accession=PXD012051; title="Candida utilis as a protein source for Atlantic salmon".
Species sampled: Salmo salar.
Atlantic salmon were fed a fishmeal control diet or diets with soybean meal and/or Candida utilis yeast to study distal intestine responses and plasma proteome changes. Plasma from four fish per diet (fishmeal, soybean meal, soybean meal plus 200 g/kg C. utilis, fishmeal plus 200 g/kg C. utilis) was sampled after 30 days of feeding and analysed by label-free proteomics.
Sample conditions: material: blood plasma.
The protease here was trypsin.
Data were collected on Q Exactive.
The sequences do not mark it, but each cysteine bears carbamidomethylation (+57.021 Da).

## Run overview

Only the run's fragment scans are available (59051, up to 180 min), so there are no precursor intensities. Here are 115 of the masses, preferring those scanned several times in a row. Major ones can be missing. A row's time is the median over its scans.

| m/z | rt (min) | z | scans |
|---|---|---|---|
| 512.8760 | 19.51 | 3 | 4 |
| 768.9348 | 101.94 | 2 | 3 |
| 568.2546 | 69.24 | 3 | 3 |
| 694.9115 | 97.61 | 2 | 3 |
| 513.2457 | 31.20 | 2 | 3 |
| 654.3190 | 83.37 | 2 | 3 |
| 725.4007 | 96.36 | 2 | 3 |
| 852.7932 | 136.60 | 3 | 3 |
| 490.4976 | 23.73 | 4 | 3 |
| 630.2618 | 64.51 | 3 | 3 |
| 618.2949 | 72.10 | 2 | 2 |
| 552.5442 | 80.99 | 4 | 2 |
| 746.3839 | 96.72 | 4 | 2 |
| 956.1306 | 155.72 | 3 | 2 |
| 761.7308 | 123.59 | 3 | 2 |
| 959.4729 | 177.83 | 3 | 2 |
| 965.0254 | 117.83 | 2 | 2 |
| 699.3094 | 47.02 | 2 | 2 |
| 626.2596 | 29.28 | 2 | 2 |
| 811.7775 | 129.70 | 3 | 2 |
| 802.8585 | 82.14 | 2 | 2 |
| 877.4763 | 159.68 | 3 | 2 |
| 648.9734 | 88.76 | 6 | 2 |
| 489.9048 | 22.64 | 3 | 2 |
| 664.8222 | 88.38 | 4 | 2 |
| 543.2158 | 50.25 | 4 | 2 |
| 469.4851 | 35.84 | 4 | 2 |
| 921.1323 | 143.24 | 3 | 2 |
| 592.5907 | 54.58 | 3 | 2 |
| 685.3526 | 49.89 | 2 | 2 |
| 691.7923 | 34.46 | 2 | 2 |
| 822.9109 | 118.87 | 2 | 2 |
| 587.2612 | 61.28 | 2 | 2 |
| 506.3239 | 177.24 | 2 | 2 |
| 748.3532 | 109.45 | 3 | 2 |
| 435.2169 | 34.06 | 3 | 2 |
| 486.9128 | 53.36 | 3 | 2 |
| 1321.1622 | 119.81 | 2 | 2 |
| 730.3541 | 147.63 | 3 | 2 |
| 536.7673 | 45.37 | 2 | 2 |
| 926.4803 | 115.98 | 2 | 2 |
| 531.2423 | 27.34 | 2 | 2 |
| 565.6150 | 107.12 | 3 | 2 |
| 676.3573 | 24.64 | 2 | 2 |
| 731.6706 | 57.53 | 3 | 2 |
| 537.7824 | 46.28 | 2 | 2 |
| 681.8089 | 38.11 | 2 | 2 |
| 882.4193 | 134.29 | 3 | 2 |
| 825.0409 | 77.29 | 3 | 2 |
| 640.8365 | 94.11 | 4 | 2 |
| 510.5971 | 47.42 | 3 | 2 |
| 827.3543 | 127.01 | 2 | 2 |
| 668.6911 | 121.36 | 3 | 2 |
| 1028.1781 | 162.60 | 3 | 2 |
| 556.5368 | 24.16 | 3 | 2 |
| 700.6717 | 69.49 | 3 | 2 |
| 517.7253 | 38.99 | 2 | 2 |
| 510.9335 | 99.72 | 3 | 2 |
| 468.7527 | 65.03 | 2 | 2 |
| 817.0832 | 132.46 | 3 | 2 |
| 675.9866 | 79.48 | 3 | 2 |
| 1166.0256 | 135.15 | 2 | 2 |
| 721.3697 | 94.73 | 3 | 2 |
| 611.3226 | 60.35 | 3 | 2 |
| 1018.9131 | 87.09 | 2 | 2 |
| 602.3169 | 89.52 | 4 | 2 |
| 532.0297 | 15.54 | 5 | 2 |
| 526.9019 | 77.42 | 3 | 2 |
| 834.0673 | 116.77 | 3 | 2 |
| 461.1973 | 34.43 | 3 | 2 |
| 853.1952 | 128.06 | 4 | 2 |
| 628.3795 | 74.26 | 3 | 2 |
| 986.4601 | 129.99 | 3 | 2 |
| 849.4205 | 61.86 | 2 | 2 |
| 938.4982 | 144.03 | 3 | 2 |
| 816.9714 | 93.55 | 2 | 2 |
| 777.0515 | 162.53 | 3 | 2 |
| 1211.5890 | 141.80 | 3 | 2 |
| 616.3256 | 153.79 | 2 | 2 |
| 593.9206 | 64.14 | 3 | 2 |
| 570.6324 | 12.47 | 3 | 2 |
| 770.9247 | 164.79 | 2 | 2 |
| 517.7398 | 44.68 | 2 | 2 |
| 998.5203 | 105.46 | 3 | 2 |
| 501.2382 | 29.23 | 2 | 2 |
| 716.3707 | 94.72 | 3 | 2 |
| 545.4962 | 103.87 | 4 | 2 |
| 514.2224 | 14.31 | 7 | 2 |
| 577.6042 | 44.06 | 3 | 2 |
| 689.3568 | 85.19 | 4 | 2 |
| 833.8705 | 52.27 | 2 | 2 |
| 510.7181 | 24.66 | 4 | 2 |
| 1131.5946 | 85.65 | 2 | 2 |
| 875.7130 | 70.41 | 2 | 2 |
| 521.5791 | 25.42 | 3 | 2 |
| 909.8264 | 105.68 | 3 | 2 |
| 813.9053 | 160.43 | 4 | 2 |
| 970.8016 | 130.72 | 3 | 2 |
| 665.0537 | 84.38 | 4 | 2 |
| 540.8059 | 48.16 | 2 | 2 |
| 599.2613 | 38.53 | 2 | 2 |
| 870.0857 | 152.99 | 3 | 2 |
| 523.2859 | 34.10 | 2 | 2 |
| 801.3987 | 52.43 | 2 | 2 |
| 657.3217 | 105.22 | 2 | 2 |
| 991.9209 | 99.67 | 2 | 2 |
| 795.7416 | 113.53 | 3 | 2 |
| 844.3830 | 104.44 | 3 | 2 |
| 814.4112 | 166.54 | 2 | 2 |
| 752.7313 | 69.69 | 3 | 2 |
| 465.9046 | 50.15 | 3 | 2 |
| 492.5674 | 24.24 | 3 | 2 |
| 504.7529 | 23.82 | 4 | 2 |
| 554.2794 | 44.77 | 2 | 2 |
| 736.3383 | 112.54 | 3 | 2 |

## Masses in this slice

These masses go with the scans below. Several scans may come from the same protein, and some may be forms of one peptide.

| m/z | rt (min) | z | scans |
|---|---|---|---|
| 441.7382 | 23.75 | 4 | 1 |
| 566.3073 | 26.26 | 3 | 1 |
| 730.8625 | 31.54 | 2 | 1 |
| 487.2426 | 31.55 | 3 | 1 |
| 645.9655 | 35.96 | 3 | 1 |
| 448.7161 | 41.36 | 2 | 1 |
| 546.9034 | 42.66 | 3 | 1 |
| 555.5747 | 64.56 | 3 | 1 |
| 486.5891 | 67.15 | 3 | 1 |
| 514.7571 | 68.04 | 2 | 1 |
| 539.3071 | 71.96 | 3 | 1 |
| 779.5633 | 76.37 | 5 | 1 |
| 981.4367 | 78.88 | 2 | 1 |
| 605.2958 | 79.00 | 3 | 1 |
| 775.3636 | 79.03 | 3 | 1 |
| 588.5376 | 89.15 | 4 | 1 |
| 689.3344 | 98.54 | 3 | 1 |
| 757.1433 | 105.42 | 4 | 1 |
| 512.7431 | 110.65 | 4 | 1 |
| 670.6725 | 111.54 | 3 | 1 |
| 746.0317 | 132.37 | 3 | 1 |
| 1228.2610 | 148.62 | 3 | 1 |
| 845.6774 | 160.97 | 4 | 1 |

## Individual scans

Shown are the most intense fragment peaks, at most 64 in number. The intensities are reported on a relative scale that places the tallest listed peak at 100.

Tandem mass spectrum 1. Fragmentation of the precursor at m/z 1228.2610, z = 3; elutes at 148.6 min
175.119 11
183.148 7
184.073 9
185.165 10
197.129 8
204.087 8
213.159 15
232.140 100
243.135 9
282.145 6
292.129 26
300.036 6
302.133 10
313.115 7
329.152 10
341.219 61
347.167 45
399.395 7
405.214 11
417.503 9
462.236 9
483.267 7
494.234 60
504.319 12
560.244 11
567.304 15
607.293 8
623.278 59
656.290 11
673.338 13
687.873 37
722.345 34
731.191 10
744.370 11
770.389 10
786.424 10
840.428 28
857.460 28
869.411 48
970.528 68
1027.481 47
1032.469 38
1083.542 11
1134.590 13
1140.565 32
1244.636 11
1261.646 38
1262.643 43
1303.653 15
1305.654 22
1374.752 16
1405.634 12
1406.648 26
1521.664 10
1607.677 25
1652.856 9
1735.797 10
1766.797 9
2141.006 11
Explained peaks: {"175.119": "y1 +R", "232.140": "y2 +G", "347.167": "y3 +N[+0.9840]", "494.234": "y4 +F", "623.278": "y5 +E", "722.345": "y6 +V", "869.411": "y7 +F", "1032.469": "y8 +Y", "1405.634": "y12", "1607.677": "y14 +SD", "673.338": "b6", "786.424": "b7 +L", "857.460": "b8 +A", "970.528": "b9 +L", "1261.646": "b11 +YQ", "1374.752": "b12 +I", "840.428": "b8-NH3", "1244.636": "b11-NH3", "183.148": "a2", "243.135": "int(LE)", "292.129": "int(YQ)", "405.214": "int(LYQ)", "560.244": "int(PYGNQ)", "1262.643": "b11 M+1", "1406.648": "y12 M+1"}
Top hit: LPYGNQLALYQILEASTAQSDSGTQYFVEFN[+0.9840]GR as its M+1 isotope
Match probability: 0.90
Protein: Kininogen-1 (LOC106613935, A0A1S3T6N2)

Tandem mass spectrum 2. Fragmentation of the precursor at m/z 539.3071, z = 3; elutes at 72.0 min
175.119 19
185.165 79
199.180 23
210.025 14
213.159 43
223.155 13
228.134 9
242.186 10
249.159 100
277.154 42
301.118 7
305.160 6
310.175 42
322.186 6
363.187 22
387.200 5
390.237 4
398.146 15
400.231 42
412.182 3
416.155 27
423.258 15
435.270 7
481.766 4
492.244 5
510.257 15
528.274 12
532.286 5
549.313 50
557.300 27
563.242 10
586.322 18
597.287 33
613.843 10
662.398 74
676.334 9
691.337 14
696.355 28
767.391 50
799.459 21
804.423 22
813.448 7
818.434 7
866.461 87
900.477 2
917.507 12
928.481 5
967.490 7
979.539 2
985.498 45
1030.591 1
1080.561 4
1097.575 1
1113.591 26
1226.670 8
Explained peaks: {"310.175": "y2 +YK", "423.258": "y3 +I", "586.322": "y4 +Y", "813.448": "y6 +QV", "928.481": "y7 +D", "985.498": "y8 +G", "1113.591": "y9 +K", "557.300": "y9^2", "1226.670": "y10 +I", "613.843": "y10^2", "277.154": "b2 +IY", "390.237": "b3 +I", "1030.591": "b9", "967.490": "y8-H2O", "249.159": "a2"}
Top hit: IYIIKGDQVYIYK
Match probability: 0.99
Protein: Hemopexin (hpxb, A0A1S3MVQ2)
Probable second peptide in the scan: VIVAVSFSEK/2 at m/z 539.81, with b2 213.159, y3 363.187, y4 510.257, y5 597.287, y6 696.355, y7 767.391, y8 866.461, y9 979.539

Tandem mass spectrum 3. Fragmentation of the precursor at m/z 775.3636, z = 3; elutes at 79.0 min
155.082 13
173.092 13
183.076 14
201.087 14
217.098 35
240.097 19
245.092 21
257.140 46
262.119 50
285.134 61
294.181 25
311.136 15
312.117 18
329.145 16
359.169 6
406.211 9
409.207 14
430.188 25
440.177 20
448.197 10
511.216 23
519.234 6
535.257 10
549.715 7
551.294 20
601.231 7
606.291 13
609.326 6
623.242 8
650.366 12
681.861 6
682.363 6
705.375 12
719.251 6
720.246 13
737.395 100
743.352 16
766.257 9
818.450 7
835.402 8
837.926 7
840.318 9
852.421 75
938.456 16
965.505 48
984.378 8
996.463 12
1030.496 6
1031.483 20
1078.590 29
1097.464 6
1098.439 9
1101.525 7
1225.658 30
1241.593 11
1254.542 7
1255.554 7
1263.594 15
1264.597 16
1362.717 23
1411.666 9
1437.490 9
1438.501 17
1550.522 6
Explained peaks: none made
Top hit: no confident match

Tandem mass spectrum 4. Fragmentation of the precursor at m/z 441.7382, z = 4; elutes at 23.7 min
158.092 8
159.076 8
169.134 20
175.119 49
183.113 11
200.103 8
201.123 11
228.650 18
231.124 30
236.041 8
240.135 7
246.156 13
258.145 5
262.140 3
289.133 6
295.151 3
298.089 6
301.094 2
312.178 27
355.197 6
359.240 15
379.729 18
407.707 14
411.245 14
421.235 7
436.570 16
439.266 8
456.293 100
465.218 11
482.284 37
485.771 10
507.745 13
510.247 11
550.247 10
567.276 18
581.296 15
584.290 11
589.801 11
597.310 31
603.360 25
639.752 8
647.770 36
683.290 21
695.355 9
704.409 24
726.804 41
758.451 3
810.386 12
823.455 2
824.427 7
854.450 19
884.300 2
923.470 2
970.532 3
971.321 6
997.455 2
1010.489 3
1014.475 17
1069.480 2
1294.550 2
Explained peaks: {"175.119": "y1 +R", "246.156": "y2 +A", "359.240": "y3 +I", "456.293": "y4 +P", "228.650": "y4^2", "603.360": "y5 +F", "704.409": "y6 +T", "421.235": "y7^2 +H", "923.470": "b8", "581.296": "b10^2 +HT", "158.092": "y1-NH3", "439.266": "y4-NH3", "823.455": "y7-H2O", "201.123": "a2"}
Top hit: LDTHRDGKHTFPIAR
Match probability: 0.99
Protein: Hemopexin (hpxb, A0A1S3MVQ2)

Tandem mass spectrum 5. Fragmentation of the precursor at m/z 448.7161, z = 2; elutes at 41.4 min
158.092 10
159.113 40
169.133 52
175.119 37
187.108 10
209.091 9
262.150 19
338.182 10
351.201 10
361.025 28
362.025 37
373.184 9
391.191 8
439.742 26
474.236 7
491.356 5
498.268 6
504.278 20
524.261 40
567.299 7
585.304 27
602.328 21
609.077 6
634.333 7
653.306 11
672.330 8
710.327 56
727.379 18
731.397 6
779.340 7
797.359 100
Explained peaks: {"175.119": "y1 +R", "338.182": "y2 +Y", "524.261": "y3 +W", "653.306": "y4 +E", "710.327": "y5 +G", "797.359": "y6 +S", "187.108": "b2 +VS", "158.092": "y1-NH3", "779.340": "y6-H2O", "159.113": "a2"}
Top hit: VSGEWYR
Match probability: 0.99
Protein: Oncoprotein-induced transcript 3 protein (oit3, A0ABM3DHJ1)

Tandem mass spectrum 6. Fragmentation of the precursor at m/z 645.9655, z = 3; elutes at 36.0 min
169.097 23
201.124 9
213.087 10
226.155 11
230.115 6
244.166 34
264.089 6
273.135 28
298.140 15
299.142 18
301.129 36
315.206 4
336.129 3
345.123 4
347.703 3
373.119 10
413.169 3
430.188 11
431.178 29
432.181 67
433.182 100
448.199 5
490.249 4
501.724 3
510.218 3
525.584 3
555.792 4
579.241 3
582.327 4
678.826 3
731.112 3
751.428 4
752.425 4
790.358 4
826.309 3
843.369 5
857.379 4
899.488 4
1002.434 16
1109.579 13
Explained peaks: {"244.166": "y2 +PK", "315.206": "y3 +A", "347.703": "y7^2", "751.428": "y8 +G", "1109.579": "y11 +PNF", "678.826": "y13^2 +SC", "301.129": "b2 +HY", "448.199": "b3 +F", "579.241": "b4 +M", "826.309": "b6 +SC", "226.155": "y2-H2O", "430.188": "b3-H2O", "273.135": "a2", "345.123": "int(SCP)", "752.425": "y8 M+1"}
Top hit: HYFMSCPNFGHGGKAPK as its M+1 isotope
Match probability: 0.99
Protein: Hemopexin (hpxb, A0A1S3MVQ2)

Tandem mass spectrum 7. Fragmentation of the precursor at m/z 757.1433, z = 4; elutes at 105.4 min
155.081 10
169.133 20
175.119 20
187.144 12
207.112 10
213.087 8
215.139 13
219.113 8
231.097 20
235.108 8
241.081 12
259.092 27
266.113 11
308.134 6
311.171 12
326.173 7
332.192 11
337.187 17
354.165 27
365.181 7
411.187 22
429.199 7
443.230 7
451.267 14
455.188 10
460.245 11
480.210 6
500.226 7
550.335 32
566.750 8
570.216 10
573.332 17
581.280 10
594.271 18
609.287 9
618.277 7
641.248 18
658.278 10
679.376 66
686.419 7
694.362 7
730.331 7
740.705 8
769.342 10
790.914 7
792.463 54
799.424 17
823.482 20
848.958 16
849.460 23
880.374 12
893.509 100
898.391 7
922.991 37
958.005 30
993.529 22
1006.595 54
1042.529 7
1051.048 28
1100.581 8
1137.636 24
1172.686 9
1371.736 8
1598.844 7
Explained peaks: {"332.192": "y3 +GQK", "460.245": "y4 +Q", "573.332": "y5 +I", "686.419": "y6 +I", "823.482": "y7 +H", "1172.686": "y10 +HIV", "799.424": "y14^2", "848.958": "y15^2 +V", "958.005": "y17^2 +AF", "993.529": "y18^2 +A", "1051.048": "y19^2 +N[+0.9840]", "1100.581": "y20^2 +V", "259.092": "b2 +EE", "429.199": "b4 +LG", "443.230": "y4-NH3", "790.914": "y14-NH3^2", "1042.529": "y19-NH3^2", "241.081": "b2-H2O", "354.165": "b3-H2O", "411.187": "b4-H2O", "231.097": "a2", "849.460": "y15^2 M+1"}
Top hit: EELGIEGPVN[+0.9840]AAFVCAGHHIVHIIQGQK as its M+1 isotope
Match probability: 0.75
Next best: EELGIEGPVNAAFVCAGHHIVHIIQGQK as its M+2 isotope, 0.15
Protein: Hemopexin (hpxb, A0A1S3MVQ2)

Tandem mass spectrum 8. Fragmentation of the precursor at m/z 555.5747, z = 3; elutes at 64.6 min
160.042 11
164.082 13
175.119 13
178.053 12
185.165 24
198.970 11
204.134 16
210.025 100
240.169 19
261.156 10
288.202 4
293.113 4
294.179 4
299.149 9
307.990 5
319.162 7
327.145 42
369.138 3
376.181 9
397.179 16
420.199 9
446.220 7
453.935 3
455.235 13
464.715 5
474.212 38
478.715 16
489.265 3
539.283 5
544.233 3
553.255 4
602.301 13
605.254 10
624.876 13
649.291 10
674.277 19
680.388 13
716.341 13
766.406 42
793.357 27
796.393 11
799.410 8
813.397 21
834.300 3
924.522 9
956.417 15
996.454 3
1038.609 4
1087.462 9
Explained peaks: {"204.134": "y2 +GK", "261.156": "y3 +G", "455.235": "y5 +GH", "602.301": "y6 +F", "716.341": "y7 +N", "813.397": "y8 +P", "164.082": "b1 +[+26.0157]-H", "327.145": "b2 +Y", "474.212": "b3 +F", "605.254": "b4 +M", "674.277": "b5-H2O", "834.300": "b6-H2O", "299.149": "a2", "446.220": "a3"}
Top hit: [+26.0157]-HYFMSCPNFGHGGK
Match probability: 0.85
Protein: Hemopexin (hpxb, A0A1S3MVQ2)

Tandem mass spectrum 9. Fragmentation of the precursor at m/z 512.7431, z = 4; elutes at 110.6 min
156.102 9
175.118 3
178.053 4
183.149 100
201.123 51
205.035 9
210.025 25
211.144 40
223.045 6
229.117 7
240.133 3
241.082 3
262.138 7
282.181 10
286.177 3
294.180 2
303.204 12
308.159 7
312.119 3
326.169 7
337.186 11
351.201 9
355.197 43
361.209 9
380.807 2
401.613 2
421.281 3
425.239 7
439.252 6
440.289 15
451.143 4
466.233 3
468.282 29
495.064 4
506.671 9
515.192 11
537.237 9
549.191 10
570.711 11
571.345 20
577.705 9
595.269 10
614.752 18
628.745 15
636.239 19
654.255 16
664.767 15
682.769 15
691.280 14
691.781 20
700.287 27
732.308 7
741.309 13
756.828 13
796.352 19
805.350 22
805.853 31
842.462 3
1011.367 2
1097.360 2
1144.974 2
Explained peaks: {"303.204": "y3 +GVK", "515.192": "y10^2", "664.767": "y13^2 +GIE", "700.287": "y14^2 +A", "756.828": "y15^2 +I", "805.350": "y16^2 +P", "229.117": "b2 +EV", "326.169": "b3 +P", "439.252": "b4 +L", "286.177": "y3-NH3", "1011.367": "y10-H2O", "506.671": "y10-NH3^2", "570.711": "y11-H2O^2", "691.280": "y14-H2O^2", "691.781": "y14-NH3^2", "796.352": "y16-H2O^2", "308.159": "b3-H2O", "201.123": "a2", "282.181": "int(PIA)", "421.281": "int(PLPI)", "805.853": "y16^2 M+1"}
Top hit: EVPLPIAGIEAGMCGPDGVK + a calcium ion in place of two protons (+37.947 Da) (site open)
Match probability: 0.40
Protein: Hemopexin (hpxb, A0A1S3MVQ2), if the peptide is right

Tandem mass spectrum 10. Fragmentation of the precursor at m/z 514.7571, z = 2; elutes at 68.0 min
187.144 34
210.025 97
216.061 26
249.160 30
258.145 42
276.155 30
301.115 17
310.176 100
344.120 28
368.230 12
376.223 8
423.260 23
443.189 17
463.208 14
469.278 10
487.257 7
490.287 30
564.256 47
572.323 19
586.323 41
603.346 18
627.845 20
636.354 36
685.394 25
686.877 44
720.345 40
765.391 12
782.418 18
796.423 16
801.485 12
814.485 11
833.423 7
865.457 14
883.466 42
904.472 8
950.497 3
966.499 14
Relative to scan 2, the neutral mass is about 587.40 Da lighter. Recurring here: scan 2's y2, y3 and y4. Shifted by that mass: that scan's b9 to 443.189 (b4 here).
Explained peaks: {"310.176": "y2 +YK", "423.260": "y3 +I", "586.323": "y4 +Y", "685.394": "y5 +V", "216.061": "b2 +[+43.0058]-GD", "344.120": "b3 +Q", "443.189": "b4 +V", "796.423": "y6-NH3", "376.223": "int(VYI)"}
Top hit: [+43.0058]-GDQVYIYK
Match probability: 0.85
Protein: Hemopexin (hpxb, A0A1S3MVQ2)

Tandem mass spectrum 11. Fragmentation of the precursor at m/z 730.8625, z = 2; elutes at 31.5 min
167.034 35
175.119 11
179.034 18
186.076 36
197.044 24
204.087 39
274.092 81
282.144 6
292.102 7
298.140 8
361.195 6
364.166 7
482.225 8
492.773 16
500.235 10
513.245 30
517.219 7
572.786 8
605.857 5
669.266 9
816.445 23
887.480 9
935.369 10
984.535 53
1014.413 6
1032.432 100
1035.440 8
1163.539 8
Explained peaks: {"175.119": "y1 +R", "361.195": "y2 +W", "816.445": "y7", "887.480": "y8 +A", "984.535": "y9 +P", "492.773": "y9^2", "572.786": "y10^2 +C", "298.140": "b3-H2O"}
Top hit: VTDCPAGGNKVWR as its M+1 isotope
Match probability: 0.99
Protein: Kininogen-1 (LOC106613935, A0A1S3T6N2)

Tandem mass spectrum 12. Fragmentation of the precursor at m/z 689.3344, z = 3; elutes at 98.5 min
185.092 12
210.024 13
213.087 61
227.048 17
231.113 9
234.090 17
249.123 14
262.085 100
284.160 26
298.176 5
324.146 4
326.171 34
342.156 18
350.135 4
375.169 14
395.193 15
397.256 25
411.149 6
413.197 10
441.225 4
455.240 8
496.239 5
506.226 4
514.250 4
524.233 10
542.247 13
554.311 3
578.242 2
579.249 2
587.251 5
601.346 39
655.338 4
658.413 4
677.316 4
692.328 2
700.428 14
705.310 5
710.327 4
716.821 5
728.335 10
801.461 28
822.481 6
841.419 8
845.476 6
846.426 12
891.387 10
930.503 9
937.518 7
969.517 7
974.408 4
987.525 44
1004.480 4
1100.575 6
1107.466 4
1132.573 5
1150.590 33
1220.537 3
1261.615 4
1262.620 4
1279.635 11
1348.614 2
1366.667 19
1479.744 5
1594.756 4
Explained peaks: {"397.256": "y3 +HIK", "601.346": "y5 +GF", "801.461": "y7 +TV", "930.503": "y8 +E", "987.525": "y9 +G", "1150.590": "y10 +Y", "1279.635": "y11 +E", "1366.667": "y12 +S", "1479.744": "y13 +L", "262.085": "b2 +TC", "375.169": "b3 +I", "587.251": "b5 +PD", "969.517": "y9-H2O", "1132.573": "y10-H2O", "1261.615": "y11-H2O", "234.090": "a2", "185.092": "int(PD-CO)", "213.087": "int(PD)", "326.171": "int(IPD)", "342.156": "int(GFH)", "350.135": "int(EYG)", "441.225": "int(VGFH)", "455.240": "int(GFHI)", "542.247": "int(PDLSE)", "705.310": "int(PDLSEY)", "1262.620": "y11-H2O M+1"}
Top hit: TCIPDLSEYGETVGFHIK
Match probability: 0.99
Protein: Properdin-like (LOC106572045, A0A1S3MDI6)

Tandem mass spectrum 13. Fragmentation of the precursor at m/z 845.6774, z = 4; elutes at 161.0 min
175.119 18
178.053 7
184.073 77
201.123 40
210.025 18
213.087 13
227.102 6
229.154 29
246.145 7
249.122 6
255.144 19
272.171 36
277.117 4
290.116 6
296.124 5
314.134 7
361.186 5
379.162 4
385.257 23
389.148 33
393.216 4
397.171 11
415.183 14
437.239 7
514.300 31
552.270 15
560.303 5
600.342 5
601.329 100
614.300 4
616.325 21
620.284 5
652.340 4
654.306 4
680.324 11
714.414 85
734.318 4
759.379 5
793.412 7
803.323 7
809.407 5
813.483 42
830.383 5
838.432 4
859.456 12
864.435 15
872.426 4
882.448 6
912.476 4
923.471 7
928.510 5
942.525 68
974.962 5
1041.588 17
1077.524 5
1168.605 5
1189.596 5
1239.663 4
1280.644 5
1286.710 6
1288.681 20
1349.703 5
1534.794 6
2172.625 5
Explained peaks: {"175.119": "y1 +R", "272.171": "y2 +P", "385.257": "y3 +I", "514.300": "y4 +E", "601.329": "y5 +S", "714.414": "y6 +I", "813.483": "y7 +V", "942.525": "y8 +E", "1041.588": "y9 +V", "1239.663": "y22^2", "389.148": "b3 +DLC", "803.323": "b7", "255.144": "y2-NH3", "201.123": "a2", "213.087": "int(PD)", "296.124": "int(PDT-H2O)", "314.134": "int(PDT)", "415.183": "int(PDTT)", "437.239": "int(PPIE)", "552.270": "int(PPIED)", "680.324": "int(PPIEDQ)"}
Top hit: DLCPDTTPPIEDQIAKEVENAVEVISEIPR as its M+2 isotope
Match probability: 0.85
Protein: Uncharacterized protein LOC106573538 (LOC106573538, A0A1S3MLN9)

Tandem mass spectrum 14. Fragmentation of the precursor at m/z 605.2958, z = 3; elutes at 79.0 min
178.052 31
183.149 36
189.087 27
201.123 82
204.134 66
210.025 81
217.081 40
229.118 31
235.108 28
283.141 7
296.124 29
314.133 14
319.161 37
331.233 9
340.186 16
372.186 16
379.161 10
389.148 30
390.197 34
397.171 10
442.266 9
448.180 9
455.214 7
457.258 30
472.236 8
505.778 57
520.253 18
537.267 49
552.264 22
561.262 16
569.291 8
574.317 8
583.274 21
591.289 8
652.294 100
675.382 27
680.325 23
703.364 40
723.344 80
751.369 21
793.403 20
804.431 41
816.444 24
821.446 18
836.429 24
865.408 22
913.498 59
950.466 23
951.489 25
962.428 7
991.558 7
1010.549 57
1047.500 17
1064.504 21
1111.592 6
Explained peaks: {"331.233": "y3 +IAK", "574.317": "y5 +DQ", "703.364": "y6 +E", "816.444": "y7 +I", "913.498": "y8 +P", "1010.549": "y9 +P", "505.778": "y9^2", "1111.592": "y10 +T", "229.118": "b2 +DL", "389.148": "b3 +C", "442.266": "y4-NH3", "201.123": "a2", "296.124": "int(PDT-H2O)", "314.133": "int(PDT)", "340.186": "int(PIE)", "455.214": "int(PIED)", "552.264": "int(PPIED)", "583.274": "int(PIEDQ)", "680.325": "int(PPIEDQ)"}
Top hit: DLCPDTTPPIEDQIAK as its M+1 isotope
Match probability: 0.99
Protein: Uncharacterized protein LOC106573538 (LOC106573538, A0A1S3MLN9)

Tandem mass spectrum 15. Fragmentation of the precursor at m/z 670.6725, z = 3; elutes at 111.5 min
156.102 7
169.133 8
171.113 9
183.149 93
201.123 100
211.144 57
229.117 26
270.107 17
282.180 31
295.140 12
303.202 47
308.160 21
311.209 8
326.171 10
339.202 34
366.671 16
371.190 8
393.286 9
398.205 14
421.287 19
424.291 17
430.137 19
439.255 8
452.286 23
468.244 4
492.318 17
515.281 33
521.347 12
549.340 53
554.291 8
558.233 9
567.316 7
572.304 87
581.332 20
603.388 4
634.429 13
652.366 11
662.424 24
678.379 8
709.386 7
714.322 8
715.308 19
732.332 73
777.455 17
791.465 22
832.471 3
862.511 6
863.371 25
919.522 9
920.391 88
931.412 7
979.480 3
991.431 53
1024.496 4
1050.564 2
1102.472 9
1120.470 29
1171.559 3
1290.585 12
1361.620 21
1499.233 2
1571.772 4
Explained peaks: {"303.202": "y3 +GVK", "515.281": "y5 +PD", "572.304": "y6 +G", "732.332": "y7 +C", "366.671": "y7^2", "863.371": "y8 +M", "920.391": "y9 +G", "991.431": "y10 +A", "1120.470": "y11 +E", "1290.585": "y13 +GI", "1361.620": "y14 +A", "1571.772": "y16 +PI", "229.117": "b2 +EV", "326.171": "b3 +P", "439.255": "b4 +L", "777.455": "b8", "554.291": "y6-H2O", "714.322": "y7-H2O", "715.308": "y7-NH3", "1102.472": "y11-H2O", "308.160": "b3-H2O", "201.123": "a2", "171.113": "int(GI)", "183.149": "int(PL-CO)", "211.144": "int(PL)", "270.107": "int(GPD)", "282.180": "int(PIA)", "339.202": "int(PIAG)", "371.190": "int(AGIE)", "430.137": "int(CGPD)", "452.286": "int(PIAGI)", "492.318": "int(PLPIA)", "549.340": "int(PLPIAG)", "581.332": "int(PIAGIE)"}
Top hit: EVPLPIAGIEAGMCGPDGVK
Match probability: 0.99
Protein: Hemopexin (hpxb, A0A1S3MVQ2)

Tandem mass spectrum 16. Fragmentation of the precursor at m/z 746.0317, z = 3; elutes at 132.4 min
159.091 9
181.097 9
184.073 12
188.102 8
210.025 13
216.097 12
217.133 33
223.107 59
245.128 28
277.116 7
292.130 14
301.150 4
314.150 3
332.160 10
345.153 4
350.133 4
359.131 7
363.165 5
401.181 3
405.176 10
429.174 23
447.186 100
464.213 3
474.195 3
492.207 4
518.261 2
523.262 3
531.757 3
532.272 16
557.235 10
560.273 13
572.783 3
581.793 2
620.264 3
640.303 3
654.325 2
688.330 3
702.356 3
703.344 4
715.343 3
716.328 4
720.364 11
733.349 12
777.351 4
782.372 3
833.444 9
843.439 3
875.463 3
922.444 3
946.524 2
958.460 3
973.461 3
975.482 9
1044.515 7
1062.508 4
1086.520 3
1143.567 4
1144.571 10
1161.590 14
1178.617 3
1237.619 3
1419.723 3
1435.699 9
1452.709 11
Explained peaks: {"223.107": "y2 +FG", "782.372": "y7", "216.097": "b2 +NT", "363.165": "b3 +F", "492.207": "b4 +E", "620.264": "b5 +Q", "733.349": "b6 +L", "975.482": "b8 +KN", "1062.508": "b9 +S", "531.757": "b9^2", "1161.590": "b10 +V", "1452.709": "b12 +YQ", "345.153": "b3-H2O", "474.195": "b4-H2O", "715.343": "b6-H2O", "716.328": "b6-NH3", "843.439": "b7-H2O", "958.460": "b8-NH3", "1044.515": "b9-H2O", "1143.567": "b10-H2O", "1144.571": "b10-NH3", "572.783": "b10-NH3^2", "188.102": "a2", "464.213": "a4", "301.150": "int(NSV)", "314.150": "int(PFS-H2O)", "332.160": "int(PFS)", "350.133": "int(FSD)", "405.176": "int(FEQ)", "447.186": "int(PFSD)", "518.261": "int(FEQL)", "560.273": "int(PFSDI)"}
Top hit: NTFEQLKNSVYQPFSDIFG as its M+2 isotope
Match probability: 0.99
Protein: Uncharacterized protein LOC106573538 (LOC106573538, A0A1S3MLN9)

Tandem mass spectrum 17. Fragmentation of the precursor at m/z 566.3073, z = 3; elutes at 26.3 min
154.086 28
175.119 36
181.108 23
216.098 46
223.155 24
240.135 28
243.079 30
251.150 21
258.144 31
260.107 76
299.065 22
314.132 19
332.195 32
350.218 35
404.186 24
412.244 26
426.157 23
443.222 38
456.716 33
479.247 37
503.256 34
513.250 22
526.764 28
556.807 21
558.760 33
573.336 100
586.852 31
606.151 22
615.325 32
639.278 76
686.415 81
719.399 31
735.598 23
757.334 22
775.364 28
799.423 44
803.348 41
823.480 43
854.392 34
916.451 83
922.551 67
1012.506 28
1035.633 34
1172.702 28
Explained peaks: {"332.195": "y3 +GQK", "573.336": "y5 +IQ", "686.415": "y6 +I", "823.480": "y7 +H", "412.244": "y7^2", "922.551": "y8 +V", "1035.633": "y9 +I", "1172.702": "y10 +H", "586.852": "y10^2", "719.399": "y13^2 +AGH", "799.423": "y14^2 +C", "260.107": "b2 +VC", "775.364": "b7", "258.144": "y2-NH3", "443.222": "y4-NH3", "223.155": "int(HI-CO)", "251.150": "int(HI)", "350.218": "int(HIV)", "426.157": "int(CAGH)"}
Top hit: VCAGHHIVHIIQGQK
Match probability: 0.99
Protein: Hemopexin (hpxb, A0A1S3MVQ2)

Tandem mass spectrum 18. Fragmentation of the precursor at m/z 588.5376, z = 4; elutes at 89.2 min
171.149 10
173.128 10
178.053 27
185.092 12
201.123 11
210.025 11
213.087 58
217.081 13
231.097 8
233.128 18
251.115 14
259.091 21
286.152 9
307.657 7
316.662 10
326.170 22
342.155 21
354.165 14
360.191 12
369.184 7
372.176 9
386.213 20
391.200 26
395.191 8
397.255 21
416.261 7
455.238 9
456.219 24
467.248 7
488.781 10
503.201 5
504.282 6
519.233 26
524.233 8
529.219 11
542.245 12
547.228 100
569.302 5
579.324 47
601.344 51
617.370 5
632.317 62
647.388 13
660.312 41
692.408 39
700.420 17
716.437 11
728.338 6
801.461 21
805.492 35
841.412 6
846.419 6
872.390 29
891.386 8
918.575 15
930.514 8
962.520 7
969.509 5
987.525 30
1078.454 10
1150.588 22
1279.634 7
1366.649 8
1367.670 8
Against scan 12, the neutral mass is about 285.14 Da heavier. The peaks in common include scan 12's y3, y5, y7, y8, y9, y10, y11 and y12. Moved by the same mass: that scan's b2 to 547.228 (b4 here), b3 to 660.312 (b5 here), b5 to 872.390 (b7 here).
Explained peaks: {"397.255": "y3 +HIK", "601.344": "y5 +GF", "201.123": "y5^3", "700.420": "y6 +V", "801.461": "y7 +T", "930.514": "y8 +E", "987.525": "y9 +G", "1150.588": "y10 +Y", "1279.634": "y11 +E", "1366.649": "y12 +S", "456.219": "y12^3", "846.419": "y15^2 +PDL", "286.152": "b2 +ER", "547.228": "b4 +TC", "660.312": "b5 +I", "872.390": "b7 +PD", "969.509": "y9-H2O", "369.184": "b3-H2O", "529.219": "b4-H2O", "519.233": "a4", "632.317": "a5", "326.170": "int(IPD)", "342.155": "int(GFH)", "455.238": "int(GFHI)", "542.245": "int(PDLSE)"}
Top hit: ERTCIPDLSEYGETVGFHIK
Match probability: 0.99
Protein: Properdin-like (LOC106572045, A0A1S3MDI6)

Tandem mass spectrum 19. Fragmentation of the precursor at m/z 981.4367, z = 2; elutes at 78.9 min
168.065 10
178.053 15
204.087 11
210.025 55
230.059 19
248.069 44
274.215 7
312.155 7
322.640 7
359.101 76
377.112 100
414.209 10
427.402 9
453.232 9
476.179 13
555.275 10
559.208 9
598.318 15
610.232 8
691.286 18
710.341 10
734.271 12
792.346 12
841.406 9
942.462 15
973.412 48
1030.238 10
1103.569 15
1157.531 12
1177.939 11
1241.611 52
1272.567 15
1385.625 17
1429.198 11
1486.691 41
Explained peaks: {"555.275": "y5", "973.412": "y9", "1157.531": "y11 +AI", "1272.567": "y12 +D", "1385.625": "y13 +L", "1486.691": "y14 +T", "248.069": "b2 +CS", "377.112": "b3 +E", "476.179": "b4 +V", "230.059": "b2-H2O", "359.101": "b3-H2O"}
Top hit: CSEVTLDAITSDDSGKTY
Match probability: 0.90
Protein: Hemopexin (hpxb, A0A1S3MVQ2)

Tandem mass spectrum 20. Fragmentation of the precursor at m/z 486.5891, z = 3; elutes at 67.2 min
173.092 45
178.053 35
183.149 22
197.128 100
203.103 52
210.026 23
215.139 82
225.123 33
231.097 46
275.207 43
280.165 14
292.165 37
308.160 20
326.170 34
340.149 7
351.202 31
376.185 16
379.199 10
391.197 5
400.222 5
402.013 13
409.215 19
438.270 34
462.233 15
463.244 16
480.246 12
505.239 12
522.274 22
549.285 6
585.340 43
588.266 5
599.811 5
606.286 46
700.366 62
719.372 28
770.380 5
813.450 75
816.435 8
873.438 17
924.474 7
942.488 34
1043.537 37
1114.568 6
Explained peaks: {"275.207": "y2 +KK", "438.270": "y3 +Y", "585.340": "y4 +F", "700.366": "y5 +D", "813.450": "y6 +L", "942.488": "y7 +E", "1043.537": "y8 +T", "522.274": "y8^2", "1114.568": "y9 +A", "924.474": "y7-H2O", "225.123": "b2-H2O", "326.170": "b3-H2O", "215.139": "a2", "173.092": "int(TA)", "203.103": "int(TE-CO)", "231.097": "int(TE)", "292.165": "int(YK)", "376.185": "int(LDF)"}
Top hit: ELTATELDFYKK
Match probability: 0.99
Protein: Uncharacterized protein LOC106573538 (LOC106573538, A0A1S3MLN9)

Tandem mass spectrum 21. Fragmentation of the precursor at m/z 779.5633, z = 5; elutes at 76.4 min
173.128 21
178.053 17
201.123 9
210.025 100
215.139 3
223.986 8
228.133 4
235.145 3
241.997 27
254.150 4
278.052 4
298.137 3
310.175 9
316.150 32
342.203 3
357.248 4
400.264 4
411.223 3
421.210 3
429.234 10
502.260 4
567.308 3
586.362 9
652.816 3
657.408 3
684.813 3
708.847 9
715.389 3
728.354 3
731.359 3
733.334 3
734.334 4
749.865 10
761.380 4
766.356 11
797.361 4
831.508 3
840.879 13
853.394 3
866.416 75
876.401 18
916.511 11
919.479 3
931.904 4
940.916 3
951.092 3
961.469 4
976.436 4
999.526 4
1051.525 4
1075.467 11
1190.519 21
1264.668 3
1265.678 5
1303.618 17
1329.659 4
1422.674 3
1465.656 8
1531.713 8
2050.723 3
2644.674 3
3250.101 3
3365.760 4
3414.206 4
Explained peaks: none made
Top hit: unassigned

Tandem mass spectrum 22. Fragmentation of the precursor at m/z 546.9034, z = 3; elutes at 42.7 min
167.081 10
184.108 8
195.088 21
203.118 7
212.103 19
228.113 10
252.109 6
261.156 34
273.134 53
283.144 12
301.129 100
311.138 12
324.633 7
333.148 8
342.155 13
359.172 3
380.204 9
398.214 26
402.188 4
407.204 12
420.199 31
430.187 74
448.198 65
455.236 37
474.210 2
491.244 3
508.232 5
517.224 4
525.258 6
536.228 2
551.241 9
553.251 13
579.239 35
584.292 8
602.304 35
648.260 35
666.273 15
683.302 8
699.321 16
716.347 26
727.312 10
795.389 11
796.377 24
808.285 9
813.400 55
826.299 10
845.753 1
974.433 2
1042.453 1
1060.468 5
Compared with scan 8, the neutral mass is about 26.01 Da lighter. Shared peaks include scan 8's y3, y5, y6, y7 and y8. Shifted by that mass: that scan's b2 to 301.129, b3 to 448.198, b4 to 579.239.
Explained peaks: {"261.156": "y3 +GGK", "398.214": "y4 +H", "455.236": "y5 +G", "602.304": "y6 +F", "716.347": "y7 +N", "813.400": "y8 +P", "407.204": "y8^2", "1060.468": "y10 +SC", "301.129": "b2 +HY", "448.198": "b3 +F", "579.239": "b4 +M", "666.273": "b5 +S", "826.299": "b6 +C", "380.204": "y4-H2O", "699.321": "y7-NH3", "796.377": "y8-NH3", "1042.453": "y10-H2O", "430.187": "b3-H2O", "648.260": "b5-H2O", "324.633": "b5-H2O^2", "808.285": "b6-H2O", "273.134": "a2", "420.199": "a3", "551.241": "a4", "184.108": "int(PN-CO)", "195.088": "int(GH)", "212.103": "int(PN)", "252.109": "int(GHG)", "283.144": "int(YF-CO)", "311.138": "int(YF)", "342.155": "int(FGH)", "359.172": "int(PNF)", "553.251": "int(PNFGH)"}
Top hit: HYFMSCPNFGHGGK
Match probability: 0.99
Protein: Hemopexin (hpxb, A0A1S3MVQ2)

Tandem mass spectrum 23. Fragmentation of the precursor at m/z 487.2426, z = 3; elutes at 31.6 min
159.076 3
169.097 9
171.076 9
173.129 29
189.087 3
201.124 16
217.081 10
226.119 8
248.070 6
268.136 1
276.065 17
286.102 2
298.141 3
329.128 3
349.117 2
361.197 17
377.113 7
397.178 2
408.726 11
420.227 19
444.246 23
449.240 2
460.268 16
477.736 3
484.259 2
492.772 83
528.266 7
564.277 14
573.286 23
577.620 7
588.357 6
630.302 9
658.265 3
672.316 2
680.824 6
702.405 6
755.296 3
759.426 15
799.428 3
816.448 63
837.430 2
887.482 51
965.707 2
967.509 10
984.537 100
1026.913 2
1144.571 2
Explained peaks: {"361.197": "y2 +WR", "460.268": "y3 +V", "588.357": "y4 +K", "702.405": "y5 +N", "759.426": "y6 +G", "816.448": "y7 +G", "408.726": "y7^2", "887.482": "y8 +A", "444.246": "y8^2", "984.537": "y9 +P", "492.772": "y9^2", "1144.571": "y10 +C", "630.302": "y11^2 +D", "680.824": "y12^2 +T", "201.124": "b2 +VT", "799.428": "y7-NH3", "967.509": "y9-NH3", "484.259": "y9-NH3^2", "564.277": "y10-NH3^2", "672.316": "y12-NH3^2", "298.141": "b3-H2O", "173.129": "a2", "169.097": "int(PA)", "189.087": "int(TD-CO)", "217.081": "int(TD)", "226.119": "int(PAG)", "248.070": "int(DC-CO)", "276.065": "int(DC)", "329.128": "int(CPA)", "377.113": "int(TDC)"}
Top hit: VTDCPAGGNKVWR
Match probability: 0.99
Protein: Kininogen-1 (LOC106613935, A0A1S3T6N2)

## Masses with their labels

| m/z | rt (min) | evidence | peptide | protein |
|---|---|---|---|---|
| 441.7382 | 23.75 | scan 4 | LDTHRDGKHTFPIAR | hpxb |
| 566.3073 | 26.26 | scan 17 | VCAGHHIVHIIQGQK | hpxb |
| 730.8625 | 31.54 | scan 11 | VTDCPAGGNKVWR as its M+1 isotope | Kininogen-1 (A0A1S3T6N2) |
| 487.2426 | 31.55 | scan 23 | VTDCPAGGNKVWR | Kininogen-1 (A0A1S3T6N2) |
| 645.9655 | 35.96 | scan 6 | HYFMSCPNFGHGGKAPK as its M+1 isotope | hpxb |
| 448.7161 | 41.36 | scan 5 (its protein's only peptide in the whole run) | VSGEWYR | oit3 (rests on one peptide) |
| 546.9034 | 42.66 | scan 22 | HYFMSCPNFGHGGK | hpxb |
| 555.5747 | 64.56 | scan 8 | [+26.0157]-HYFMSCPNFGHGGK | hpxb |
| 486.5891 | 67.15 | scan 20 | ELTATELDFYKK | Uncharacterized protein LOC106573538 (A0A1S3MLN9) |
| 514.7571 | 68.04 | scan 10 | [+43.0058]-GDQVYIYK | hpxb |
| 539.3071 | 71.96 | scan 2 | IYIIKGDQVYIYK | hpxb |
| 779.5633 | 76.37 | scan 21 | unknown | - |
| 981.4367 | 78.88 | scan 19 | CSEVTLDAITSDDSGKTY | hpxb |
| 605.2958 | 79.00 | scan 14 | DLCPDTTPPIEDQIAK as its M+1 isotope | Uncharacterized protein LOC106573538 (A0A1S3MLN9) |
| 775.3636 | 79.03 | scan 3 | unknown | - |
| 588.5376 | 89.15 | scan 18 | ERTCIPDLSEYGETVGFHIK | Properdin-like (A0A1S3MDI6) |
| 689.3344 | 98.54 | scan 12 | TCIPDLSEYGETVGFHIK | Properdin-like (A0A1S3MDI6) |
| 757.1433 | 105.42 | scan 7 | EELGIEGPVN[+0.9840]AAFVCAGHHIVHIIQGQK as its M+1 isotope (uncertain) | hpxb |
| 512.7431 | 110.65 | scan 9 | EVPLPIAGIEAGMCGPDGVK plus a calcium ion in place of two protons (+37.947 Da), site not determined (only a guess) | hpxb, if the peptide is right |
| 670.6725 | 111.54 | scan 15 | EVPLPIAGIEAGMCGPDGVK | hpxb |
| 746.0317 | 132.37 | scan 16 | NTFEQLKNSVYQPFSDIFG as its M+2 isotope | Uncharacterized protein LOC106573538 (A0A1S3MLN9) |
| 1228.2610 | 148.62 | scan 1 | LPYGNQLALYQILEASTAQSDSGTQYFVEFN[+0.9840]GR as its M+1 isotope | Kininogen-1 (A0A1S3T6N2) |
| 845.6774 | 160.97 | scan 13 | DLCPDTTPPIEDQIAKEVENAVEVISEIPR as its M+2 isotope | Uncharacterized protein LOC106573538 (A0A1S3MLN9) |

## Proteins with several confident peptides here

- Scans 1, 11 and 23: 2 peptides of Kininogen-1 (LOC106613935, A0A1S3T6N2). These scans cover residues 54-99 of its 371 residues.
- Scans 2, 4, 6, 7, 8, 10, 15, 17, 19 and 22: 9 peptides of Hemopexin (hpxb, A0A1S3MVQ2). These scans cover residues 235-269, 279-293, 312-324, 341-368 and 384-403 of its 440 residues. Scan 9 may belong here too.
- Scans 12 and 18: 2 peptides of Properdin-like (LOC106572045, A0A1S3MDI6). These scans cover residues 397-416 of its 449 residues.
- Scans 13, 14, 16 and 20: 4 peptides of Uncharacterized protein LOC106573538 (LOC106573538, A0A1S3MLN9). These scans cover residues 162-173, 191-220 and 224-242 of its 242 residues.